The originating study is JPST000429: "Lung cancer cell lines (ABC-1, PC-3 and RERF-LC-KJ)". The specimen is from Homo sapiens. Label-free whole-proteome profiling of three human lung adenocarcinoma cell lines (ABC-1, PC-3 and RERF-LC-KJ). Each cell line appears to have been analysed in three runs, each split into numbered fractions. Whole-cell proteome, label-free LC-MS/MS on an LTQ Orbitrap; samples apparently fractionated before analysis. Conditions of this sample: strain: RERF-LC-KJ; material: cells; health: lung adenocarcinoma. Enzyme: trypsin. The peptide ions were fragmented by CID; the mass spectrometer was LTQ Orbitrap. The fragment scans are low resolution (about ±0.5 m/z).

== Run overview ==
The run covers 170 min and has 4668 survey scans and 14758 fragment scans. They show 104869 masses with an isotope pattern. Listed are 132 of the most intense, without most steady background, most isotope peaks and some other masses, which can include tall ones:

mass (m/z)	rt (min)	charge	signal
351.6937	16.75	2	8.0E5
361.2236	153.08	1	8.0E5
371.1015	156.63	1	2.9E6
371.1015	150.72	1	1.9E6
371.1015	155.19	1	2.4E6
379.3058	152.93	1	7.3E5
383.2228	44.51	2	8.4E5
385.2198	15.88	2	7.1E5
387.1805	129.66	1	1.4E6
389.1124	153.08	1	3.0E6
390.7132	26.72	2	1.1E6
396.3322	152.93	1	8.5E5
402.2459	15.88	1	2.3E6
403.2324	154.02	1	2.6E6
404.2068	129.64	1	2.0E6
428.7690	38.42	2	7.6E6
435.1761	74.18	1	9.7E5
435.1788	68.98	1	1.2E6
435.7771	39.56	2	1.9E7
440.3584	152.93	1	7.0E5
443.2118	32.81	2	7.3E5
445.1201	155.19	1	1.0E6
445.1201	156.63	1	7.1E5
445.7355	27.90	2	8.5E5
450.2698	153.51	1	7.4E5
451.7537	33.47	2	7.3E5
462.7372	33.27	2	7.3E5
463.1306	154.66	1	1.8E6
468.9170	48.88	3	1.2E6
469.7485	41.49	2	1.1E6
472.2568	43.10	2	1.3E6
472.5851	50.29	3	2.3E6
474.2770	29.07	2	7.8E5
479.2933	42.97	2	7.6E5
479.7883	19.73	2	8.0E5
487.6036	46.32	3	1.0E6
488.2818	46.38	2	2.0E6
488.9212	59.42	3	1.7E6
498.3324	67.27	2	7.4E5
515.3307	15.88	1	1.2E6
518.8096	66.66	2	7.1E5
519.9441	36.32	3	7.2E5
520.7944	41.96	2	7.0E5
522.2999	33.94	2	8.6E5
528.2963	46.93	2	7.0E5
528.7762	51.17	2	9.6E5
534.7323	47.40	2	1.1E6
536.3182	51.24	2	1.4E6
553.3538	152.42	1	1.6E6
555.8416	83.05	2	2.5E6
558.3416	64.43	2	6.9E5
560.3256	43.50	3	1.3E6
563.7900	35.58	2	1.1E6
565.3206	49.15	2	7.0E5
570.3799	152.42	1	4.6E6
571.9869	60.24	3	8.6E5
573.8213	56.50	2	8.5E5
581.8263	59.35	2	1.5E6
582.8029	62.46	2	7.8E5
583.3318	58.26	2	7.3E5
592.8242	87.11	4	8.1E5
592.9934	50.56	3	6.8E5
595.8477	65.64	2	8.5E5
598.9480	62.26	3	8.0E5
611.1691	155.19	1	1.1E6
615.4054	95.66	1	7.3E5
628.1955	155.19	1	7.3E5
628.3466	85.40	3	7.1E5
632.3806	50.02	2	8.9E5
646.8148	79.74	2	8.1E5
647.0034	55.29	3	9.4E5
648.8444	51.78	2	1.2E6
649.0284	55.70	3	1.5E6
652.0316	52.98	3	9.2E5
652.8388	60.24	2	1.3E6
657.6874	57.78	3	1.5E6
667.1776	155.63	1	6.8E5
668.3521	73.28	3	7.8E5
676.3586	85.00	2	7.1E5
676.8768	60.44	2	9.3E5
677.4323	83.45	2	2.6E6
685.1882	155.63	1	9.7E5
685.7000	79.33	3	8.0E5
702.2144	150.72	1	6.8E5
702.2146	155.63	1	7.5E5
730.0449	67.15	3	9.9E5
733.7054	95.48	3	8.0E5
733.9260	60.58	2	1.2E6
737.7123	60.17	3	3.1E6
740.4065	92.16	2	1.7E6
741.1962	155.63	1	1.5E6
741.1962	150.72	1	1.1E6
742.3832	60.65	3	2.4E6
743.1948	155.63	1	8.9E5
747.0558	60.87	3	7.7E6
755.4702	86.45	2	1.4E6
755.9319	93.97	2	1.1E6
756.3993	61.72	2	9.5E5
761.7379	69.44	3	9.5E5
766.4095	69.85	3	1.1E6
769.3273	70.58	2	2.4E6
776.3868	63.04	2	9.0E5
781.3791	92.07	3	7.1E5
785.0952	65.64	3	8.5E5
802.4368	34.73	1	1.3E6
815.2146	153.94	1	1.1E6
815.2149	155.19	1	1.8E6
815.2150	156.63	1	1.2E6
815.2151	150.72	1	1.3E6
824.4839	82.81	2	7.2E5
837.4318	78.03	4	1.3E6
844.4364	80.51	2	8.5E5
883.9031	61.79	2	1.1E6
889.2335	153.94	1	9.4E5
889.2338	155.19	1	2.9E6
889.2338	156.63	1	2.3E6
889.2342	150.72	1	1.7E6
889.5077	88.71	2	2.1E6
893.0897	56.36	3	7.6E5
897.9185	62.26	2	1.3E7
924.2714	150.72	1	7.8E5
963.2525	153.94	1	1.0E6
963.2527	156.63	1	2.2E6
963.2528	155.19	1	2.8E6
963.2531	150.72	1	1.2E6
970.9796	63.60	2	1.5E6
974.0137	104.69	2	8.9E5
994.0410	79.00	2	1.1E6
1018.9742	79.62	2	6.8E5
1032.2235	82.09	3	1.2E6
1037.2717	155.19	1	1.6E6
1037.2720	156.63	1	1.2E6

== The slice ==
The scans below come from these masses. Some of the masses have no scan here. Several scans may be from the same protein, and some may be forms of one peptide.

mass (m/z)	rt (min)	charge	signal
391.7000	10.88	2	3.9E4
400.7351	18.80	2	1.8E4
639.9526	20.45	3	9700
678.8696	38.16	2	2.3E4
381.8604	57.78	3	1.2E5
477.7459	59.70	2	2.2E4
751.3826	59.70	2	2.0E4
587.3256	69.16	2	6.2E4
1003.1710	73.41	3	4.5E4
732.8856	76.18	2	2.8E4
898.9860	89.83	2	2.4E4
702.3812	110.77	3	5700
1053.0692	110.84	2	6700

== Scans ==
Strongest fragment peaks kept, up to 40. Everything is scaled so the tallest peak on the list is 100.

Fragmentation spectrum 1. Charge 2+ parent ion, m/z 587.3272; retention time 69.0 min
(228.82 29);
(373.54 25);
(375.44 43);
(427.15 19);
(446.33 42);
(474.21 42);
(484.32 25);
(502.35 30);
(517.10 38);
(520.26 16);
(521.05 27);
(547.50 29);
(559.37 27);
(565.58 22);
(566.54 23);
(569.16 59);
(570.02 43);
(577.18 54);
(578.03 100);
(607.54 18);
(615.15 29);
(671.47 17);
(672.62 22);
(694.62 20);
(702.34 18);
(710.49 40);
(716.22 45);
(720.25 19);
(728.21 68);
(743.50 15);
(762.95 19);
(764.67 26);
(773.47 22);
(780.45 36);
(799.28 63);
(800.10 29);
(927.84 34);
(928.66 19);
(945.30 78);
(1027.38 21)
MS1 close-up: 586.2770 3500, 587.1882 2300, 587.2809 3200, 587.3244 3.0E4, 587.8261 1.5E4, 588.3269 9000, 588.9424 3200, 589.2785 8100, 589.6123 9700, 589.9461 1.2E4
Identified fragments: y(4) = 446.33, y(5) = 559.37, y(7) = 743.50, y(9) = 945.30, b(2) = 228.82, b(6) = 615.15, b(7) = 728.21, b(8) = 799.28, b(10) = 1027.38, precursor-H2O 2+ = 578.03, b(8) isotope = 800.10
Assignment: DLDSALLAEVK
Confidence: 0.99
Protein: Macrophage-stimulating protein receptor (MST1R, Q04912)

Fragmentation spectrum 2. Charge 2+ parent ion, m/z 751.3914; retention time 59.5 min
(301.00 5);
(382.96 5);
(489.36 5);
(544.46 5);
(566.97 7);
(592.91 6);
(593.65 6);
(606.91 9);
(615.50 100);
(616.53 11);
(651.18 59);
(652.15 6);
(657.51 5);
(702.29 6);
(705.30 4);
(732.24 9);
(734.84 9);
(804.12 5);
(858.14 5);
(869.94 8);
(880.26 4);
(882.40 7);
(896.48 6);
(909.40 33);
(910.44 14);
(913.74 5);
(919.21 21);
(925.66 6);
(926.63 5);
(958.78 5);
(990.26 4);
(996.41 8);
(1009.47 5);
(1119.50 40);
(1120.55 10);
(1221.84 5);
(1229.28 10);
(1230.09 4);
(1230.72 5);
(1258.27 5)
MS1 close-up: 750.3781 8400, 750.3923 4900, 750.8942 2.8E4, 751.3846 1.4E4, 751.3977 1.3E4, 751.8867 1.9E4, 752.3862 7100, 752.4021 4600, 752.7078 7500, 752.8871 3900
Identified fragments: y(3) = 301.00, y(6) = 657.51, y(8) = 919.21, y(11) 2+ = 615.50, y(12) 2+ = 651.18, y(11)-H2O 2+ = 606.91
Assignment: ISAPN(deam)VDFNLEGPK
Confidence: 0.50
Alternatives: ISAPNVDFNLEGPK as its M+1 isotope (0.45)
The 1 Da shift has two readings: isotope or deamidation.
Protein: Neuroblast differentiation-associated protein AHNAK (AHNAK, Q09666)

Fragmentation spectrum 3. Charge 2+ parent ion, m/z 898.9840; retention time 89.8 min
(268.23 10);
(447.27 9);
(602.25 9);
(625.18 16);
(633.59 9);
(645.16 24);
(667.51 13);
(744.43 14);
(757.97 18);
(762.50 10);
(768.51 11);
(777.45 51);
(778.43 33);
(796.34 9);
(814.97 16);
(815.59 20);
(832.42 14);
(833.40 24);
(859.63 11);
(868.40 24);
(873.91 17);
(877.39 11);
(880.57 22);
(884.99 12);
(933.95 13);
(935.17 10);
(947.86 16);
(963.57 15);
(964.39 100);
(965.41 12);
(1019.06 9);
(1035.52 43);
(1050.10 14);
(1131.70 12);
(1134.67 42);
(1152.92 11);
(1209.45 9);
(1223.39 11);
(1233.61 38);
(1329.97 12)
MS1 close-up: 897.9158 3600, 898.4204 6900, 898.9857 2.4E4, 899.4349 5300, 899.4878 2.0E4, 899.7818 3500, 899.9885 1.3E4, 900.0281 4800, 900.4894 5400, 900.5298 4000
Identified fragments: y(5) = 625.18, y(8) = 964.39, y(9) = 1035.52, y(10) = 1134.67, y(11) = 1233.61, b(7) = 762.50, b(8) = 833.40, b(7)-H2O = 744.43, y(8) isotope = 965.41
Assignment: FTIAMVVAPELFTTEK
Confidence: 0.90
Protein: Glycogen debranching enzyme (AGL, P35573)

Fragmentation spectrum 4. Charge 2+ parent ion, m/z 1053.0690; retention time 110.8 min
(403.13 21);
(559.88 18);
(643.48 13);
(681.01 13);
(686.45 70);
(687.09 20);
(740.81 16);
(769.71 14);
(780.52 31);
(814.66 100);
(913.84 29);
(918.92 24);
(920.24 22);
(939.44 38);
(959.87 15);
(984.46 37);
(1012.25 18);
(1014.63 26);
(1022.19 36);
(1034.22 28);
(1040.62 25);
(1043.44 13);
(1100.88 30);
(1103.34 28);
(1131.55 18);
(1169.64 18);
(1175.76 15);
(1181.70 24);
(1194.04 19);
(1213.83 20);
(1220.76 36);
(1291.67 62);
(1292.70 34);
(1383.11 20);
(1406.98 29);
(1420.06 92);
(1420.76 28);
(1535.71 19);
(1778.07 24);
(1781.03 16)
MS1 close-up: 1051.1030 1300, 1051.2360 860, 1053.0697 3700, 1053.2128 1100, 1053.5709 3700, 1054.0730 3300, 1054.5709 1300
Identified fragments: y(6) = 686.45, y(7) = 814.66, y(8) = 913.84, y(9) = 984.46, y(13) = 1406.98, y(14) = 1535.71, b(12) = 1291.67, b(13) = 1420.06, b(12) isotope = 1292.70
Assignment: GFSFMEPVLIAVQPLFGPR
Confidence: 0.90
Protein: Macrophage-stimulating protein receptor (MST1R, Q04912)

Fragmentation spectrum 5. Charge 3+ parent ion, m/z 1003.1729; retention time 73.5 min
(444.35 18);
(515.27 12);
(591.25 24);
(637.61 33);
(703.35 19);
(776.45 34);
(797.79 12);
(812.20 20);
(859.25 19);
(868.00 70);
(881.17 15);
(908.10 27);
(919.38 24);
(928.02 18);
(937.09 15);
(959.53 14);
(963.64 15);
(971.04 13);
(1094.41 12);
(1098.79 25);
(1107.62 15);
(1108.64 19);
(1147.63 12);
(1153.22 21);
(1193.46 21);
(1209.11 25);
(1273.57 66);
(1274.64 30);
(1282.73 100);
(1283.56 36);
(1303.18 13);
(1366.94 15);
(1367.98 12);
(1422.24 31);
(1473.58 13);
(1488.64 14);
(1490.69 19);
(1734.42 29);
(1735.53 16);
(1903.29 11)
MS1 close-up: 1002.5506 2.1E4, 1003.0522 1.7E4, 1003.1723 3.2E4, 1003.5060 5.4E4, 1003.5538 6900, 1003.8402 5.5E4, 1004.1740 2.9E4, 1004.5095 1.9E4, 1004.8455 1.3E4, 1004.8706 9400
Identified fragments: y(4) = 444.35, y(5) = 591.25, y(7) = 776.45, y(12) = 1273.57, y(12) 2+ = 637.61, y(17) 2+ = 908.10, y(21) 2+ = 1153.22, b(7) = 703.35, b(10) = 1094.41, b(11) = 1193.46, b(16) 2+ = 868.00, b(23) 2+ = 1209.11, b(24) 2+ = 1282.73, b(21)-H2O 2+ = 1107.62, b(27)-H2O 2+ = 1422.24, y(12) isotope = 1274.64
Assignment: TVGTQDTPYMVNGQEIPADTLGQFPSIK
Confidence: 0.90
Protein: Golgin subfamily A member 3 (GOLGA3, Q08378)

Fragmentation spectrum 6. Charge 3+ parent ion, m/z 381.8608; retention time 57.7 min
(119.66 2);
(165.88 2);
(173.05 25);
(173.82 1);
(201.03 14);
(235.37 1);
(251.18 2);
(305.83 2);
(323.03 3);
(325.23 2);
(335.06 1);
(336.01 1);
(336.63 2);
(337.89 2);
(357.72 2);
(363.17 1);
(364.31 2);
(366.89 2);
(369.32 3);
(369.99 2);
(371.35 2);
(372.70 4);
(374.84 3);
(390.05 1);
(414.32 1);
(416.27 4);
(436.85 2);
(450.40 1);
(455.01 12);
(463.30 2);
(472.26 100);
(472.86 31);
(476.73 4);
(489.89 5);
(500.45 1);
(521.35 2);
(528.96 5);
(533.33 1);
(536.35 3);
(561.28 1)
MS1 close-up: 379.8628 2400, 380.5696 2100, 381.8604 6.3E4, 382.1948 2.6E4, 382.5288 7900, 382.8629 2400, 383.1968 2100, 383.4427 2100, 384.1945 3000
Identified fragments: y(8) 2+ = 436.85, b(2) = 201.03, y(9)-H2O 2+ = 463.30, a(2) = 173.05, y(9) 2+ or b(5) = 472.26
Assignment: (ac)-SAAEAGGVFHR
Confidence: 0.60
Protein: Serine/threonine-protein phosphatase CPPED1 (CPPED1, Q9BRF8), if the peptide is right

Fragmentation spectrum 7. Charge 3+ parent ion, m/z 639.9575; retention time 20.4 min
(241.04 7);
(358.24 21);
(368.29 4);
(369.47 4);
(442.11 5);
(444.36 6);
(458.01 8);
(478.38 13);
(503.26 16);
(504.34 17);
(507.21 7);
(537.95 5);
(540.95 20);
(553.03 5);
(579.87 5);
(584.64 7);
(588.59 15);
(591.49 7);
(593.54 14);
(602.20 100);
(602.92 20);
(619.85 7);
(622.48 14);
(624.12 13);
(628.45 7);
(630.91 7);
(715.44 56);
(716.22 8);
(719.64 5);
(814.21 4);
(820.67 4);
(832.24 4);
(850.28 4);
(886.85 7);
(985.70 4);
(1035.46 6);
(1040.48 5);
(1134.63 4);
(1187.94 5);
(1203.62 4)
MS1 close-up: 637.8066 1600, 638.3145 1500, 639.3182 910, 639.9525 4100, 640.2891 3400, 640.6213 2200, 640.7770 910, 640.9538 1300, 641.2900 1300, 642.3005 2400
Identified fragments: y(7) = 715.44, y(7) 2+ = 358.24, y(13) 2+ = 622.48, b(13) = 1203.62, b(13) 2+ = 602.20, b(13)-H2O 2+ = 593.54
Assignment: TEDSNAGNSGGNVPAPDSTK
Confidence: 0.60
Protein: Golgin subfamily A member 3 (GOLGA3, Q08378), if the peptide is right

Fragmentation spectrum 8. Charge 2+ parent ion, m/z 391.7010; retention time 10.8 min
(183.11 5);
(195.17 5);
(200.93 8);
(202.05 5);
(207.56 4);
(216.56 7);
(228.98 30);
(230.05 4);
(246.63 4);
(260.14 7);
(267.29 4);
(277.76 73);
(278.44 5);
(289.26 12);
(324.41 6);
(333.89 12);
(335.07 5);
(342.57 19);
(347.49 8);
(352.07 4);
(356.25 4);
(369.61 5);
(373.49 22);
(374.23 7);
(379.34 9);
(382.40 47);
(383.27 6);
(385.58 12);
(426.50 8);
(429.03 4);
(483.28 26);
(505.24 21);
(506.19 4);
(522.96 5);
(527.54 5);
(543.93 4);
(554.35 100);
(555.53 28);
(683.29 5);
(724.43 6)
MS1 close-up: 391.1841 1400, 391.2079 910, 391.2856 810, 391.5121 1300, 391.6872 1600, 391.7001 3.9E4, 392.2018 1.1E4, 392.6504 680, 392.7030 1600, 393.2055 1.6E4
Identified fragments: y(2) = 289.26, y(4) = 483.28, y(5) = 554.35, y(5) 2+ = 277.76, y(6) = 683.29, y(6) 2+ = 342.57, precursor-H2O 2+ = 382.40, y(5) isotope = 555.53
Assignment: VEAGHNR
Confidence: 0.99
Protein: Golgin subfamily A member 3 (GOLGA3, Q08378)

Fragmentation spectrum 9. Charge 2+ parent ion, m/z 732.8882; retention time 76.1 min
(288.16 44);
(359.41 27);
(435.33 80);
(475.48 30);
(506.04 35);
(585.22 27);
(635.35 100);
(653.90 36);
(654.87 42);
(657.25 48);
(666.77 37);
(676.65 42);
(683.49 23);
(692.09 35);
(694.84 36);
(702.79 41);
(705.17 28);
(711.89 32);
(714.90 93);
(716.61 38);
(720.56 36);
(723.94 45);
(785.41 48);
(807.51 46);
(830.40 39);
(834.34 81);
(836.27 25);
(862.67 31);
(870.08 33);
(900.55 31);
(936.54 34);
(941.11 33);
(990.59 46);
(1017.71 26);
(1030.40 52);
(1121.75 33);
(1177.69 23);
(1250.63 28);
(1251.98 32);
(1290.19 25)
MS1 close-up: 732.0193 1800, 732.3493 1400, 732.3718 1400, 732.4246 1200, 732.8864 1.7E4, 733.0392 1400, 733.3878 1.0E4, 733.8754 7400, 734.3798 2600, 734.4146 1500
Identified fragments: y(2) = 288.16, y(3) = 435.33, y(5) = 635.35, y(7) = 862.67, y(8) = 990.59, y(9) = 1121.75, y(10) = 1250.63, y(11) 2+ = 676.65, b(4) = 475.48, b(7) = 830.40, b(9) = 1030.40, b(10) = 1177.69, b(5)-H2O = 585.22, precursor-H2O 2+ = 723.94
Assignment: ITEMQQVEAFLR
Confidence: 0.99
Protein: Macrophage-stimulating protein receptor (MST1R, Q04912)

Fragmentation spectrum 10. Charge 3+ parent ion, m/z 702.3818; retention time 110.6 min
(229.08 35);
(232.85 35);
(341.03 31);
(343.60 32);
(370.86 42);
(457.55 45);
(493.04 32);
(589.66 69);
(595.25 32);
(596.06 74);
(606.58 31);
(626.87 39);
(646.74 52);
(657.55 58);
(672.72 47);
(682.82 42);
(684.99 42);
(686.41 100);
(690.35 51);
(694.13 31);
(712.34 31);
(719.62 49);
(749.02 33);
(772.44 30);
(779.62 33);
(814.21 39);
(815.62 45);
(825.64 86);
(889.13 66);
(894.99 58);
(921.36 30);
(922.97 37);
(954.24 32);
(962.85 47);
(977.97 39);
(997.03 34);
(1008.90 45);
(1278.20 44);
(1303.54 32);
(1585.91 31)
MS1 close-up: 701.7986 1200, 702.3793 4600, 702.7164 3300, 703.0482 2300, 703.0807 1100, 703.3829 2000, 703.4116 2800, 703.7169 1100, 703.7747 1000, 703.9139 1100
Identified fragments: y(6) = 686.41, y(7) = 814.21, y(8) 2+ = 457.55, y(9) 2+ = 493.04, b(12) 2+ = 646.74, b(15) 2+ = 815.62, b(16) 2+ = 889.13
Assignment: GFSFMEPVLIAVQPLFGPR
Confidence: 0.90
Protein: Macrophage-stimulating protein receptor (MST1R, Q04912)

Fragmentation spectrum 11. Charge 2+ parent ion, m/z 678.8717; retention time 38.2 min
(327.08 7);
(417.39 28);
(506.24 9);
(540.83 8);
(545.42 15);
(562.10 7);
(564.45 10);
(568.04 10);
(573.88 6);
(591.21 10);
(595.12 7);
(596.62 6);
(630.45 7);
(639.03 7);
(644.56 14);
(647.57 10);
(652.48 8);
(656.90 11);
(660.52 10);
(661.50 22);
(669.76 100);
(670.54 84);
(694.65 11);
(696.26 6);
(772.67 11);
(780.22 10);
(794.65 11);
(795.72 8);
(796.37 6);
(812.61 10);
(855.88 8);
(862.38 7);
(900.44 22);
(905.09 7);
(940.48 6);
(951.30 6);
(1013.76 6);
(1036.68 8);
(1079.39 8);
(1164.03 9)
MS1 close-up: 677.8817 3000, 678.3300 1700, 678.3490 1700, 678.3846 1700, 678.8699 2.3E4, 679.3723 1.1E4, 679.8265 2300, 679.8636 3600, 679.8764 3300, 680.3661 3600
Identified fragments: y(3) = 417.39, y(4) = 545.42, y(5) = 644.56, y(6) = 772.67, y(8) = 1013.76, b(7) = 812.61, b(8) = 940.48, b(7)-H2O = 794.65, b(9)-NH3 = 1036.68, precursor-H2O 2+ = 669.76
Assignment: QSQLQQVQLER
Confidence: 0.99
Protein: Golgin subfamily A member 3 (GOLGA3, Q08378)

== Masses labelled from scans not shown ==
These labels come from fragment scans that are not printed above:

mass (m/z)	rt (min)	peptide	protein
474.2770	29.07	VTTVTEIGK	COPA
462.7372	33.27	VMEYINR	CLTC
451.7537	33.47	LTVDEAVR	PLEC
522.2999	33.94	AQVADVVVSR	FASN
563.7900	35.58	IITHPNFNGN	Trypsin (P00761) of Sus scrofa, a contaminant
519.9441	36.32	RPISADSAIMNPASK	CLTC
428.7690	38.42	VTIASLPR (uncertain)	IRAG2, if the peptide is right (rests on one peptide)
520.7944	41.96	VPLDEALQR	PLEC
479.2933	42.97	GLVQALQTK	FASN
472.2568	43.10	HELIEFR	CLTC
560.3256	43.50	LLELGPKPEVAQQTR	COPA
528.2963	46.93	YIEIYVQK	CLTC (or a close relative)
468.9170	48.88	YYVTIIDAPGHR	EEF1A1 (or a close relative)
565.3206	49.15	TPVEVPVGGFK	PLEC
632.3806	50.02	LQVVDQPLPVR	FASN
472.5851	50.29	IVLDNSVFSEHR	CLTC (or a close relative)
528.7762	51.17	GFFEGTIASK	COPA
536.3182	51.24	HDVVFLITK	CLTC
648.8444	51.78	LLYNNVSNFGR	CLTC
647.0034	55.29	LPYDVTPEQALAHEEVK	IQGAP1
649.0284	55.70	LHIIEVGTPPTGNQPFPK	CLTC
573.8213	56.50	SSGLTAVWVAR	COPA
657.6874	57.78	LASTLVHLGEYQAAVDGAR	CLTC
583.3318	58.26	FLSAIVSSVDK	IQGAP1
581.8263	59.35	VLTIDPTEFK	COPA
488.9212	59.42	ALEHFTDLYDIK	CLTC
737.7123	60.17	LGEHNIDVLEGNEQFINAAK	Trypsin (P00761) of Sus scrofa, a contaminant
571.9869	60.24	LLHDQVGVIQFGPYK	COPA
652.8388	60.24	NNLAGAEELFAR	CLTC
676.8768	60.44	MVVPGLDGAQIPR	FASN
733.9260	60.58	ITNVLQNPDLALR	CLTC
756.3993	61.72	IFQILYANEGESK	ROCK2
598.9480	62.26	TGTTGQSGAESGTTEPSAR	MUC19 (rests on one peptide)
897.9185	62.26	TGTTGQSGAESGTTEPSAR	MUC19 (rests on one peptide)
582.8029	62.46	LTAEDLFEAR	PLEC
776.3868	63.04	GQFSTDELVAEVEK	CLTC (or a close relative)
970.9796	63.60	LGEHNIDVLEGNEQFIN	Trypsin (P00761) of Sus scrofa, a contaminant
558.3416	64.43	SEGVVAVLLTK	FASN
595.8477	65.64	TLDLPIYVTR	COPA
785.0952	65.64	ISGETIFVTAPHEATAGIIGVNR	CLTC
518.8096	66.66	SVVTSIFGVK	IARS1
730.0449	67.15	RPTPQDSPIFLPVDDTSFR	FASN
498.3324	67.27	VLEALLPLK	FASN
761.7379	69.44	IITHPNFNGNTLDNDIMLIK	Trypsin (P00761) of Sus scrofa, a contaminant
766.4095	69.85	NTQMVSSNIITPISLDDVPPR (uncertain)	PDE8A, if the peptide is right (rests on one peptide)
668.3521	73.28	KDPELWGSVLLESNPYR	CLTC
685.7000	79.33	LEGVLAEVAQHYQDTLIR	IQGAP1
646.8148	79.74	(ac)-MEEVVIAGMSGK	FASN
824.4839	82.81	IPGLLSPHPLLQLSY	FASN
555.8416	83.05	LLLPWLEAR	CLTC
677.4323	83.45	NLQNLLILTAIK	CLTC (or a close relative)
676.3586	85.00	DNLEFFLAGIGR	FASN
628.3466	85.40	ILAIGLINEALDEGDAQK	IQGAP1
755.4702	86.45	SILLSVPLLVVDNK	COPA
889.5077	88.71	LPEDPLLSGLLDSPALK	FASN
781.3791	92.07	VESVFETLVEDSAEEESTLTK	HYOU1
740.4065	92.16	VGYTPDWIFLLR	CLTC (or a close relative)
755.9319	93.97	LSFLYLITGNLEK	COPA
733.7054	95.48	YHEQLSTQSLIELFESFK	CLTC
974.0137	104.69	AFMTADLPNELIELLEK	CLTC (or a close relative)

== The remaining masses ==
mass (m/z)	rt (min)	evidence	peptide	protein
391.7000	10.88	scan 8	VEAGHNR	GOLGA3
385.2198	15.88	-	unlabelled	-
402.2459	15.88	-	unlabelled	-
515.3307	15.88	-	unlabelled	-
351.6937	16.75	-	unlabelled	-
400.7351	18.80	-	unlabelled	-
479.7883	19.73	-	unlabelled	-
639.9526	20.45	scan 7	TEDSNAGNSGGNVPAPDSTK (uncertain)	GOLGA3, if the peptide is right
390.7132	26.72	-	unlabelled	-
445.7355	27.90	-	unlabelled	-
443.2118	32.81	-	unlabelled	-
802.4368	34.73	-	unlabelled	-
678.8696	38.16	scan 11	QSQLQQVQLER	GOLGA3
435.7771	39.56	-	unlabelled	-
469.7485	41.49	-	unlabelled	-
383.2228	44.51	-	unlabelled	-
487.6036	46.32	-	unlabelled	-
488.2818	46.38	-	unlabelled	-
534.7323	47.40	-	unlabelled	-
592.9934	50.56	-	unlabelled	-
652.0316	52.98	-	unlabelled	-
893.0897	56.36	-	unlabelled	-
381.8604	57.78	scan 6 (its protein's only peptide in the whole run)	(ac)-SAAEAGGVFHR (uncertain)	CPPED1, if the peptide is right (rests on one peptide)
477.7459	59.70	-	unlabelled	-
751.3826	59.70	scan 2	ISAPN(deam)VDFNLEGPK (uncertain)	AHNAK
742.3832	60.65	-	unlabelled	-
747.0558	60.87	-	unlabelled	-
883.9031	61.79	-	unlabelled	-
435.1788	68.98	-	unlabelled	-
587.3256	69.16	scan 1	DLDSALLAEVK	MST1R
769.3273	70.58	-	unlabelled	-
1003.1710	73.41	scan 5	TVGTQDTPYMVNGQEIPADTLGQFPSIK	GOLGA3
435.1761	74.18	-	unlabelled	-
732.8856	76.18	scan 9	ITEMQQVEAFLR	MST1R
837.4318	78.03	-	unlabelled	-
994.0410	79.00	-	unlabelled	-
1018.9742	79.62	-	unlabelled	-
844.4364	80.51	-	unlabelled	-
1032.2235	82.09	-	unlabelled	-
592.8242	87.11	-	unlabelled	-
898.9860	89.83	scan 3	FTIAMVVAPELFTTEK	AGL
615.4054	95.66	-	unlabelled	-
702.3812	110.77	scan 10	GFSFMEPVLIAVQPLFGPR	MST1R
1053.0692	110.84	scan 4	GFSFMEPVLIAVQPLFGPR	MST1R
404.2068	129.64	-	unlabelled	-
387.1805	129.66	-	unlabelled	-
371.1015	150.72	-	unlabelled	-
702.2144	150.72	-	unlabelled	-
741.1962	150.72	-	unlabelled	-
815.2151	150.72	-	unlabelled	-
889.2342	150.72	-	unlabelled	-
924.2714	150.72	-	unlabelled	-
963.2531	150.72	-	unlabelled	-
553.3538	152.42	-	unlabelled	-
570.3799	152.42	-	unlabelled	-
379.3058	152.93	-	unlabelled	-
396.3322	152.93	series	likely an ethoxylated polymer, in a series with steps of C2H4O	-
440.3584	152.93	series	likely an ethoxylated polymer, in a series with steps of C2H4O	-
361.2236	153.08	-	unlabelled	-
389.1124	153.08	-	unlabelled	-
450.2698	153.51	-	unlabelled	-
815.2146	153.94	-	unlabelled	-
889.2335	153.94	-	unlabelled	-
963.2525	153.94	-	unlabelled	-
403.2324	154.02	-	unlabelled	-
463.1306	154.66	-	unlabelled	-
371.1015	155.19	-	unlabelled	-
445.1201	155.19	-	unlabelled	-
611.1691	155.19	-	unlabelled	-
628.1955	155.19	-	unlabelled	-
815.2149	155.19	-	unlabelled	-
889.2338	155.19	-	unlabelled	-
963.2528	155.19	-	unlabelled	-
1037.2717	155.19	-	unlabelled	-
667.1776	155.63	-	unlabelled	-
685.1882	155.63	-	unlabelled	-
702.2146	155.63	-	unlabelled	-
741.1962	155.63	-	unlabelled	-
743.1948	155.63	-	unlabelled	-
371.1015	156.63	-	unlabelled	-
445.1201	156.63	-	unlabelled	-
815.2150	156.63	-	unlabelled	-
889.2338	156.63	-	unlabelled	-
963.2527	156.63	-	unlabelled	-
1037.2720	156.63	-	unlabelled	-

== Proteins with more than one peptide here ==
- Scans 1, 4, 9 and 10: 3 peptides of Macrophage-stimulating protein receptor (MST1R, Q04912). These scans cover residues 678-696, 1061-1071 and 1119-1130 of its 1400 residues.
- Scans 5, 8 and 11: 3 peptides of Golgin subfamily A member 3 (GOLGA3, Q08378). These scans cover residues 335-362, 544-554 and 1200-1206 of its 1498 residues. Scan 7 may belong here too.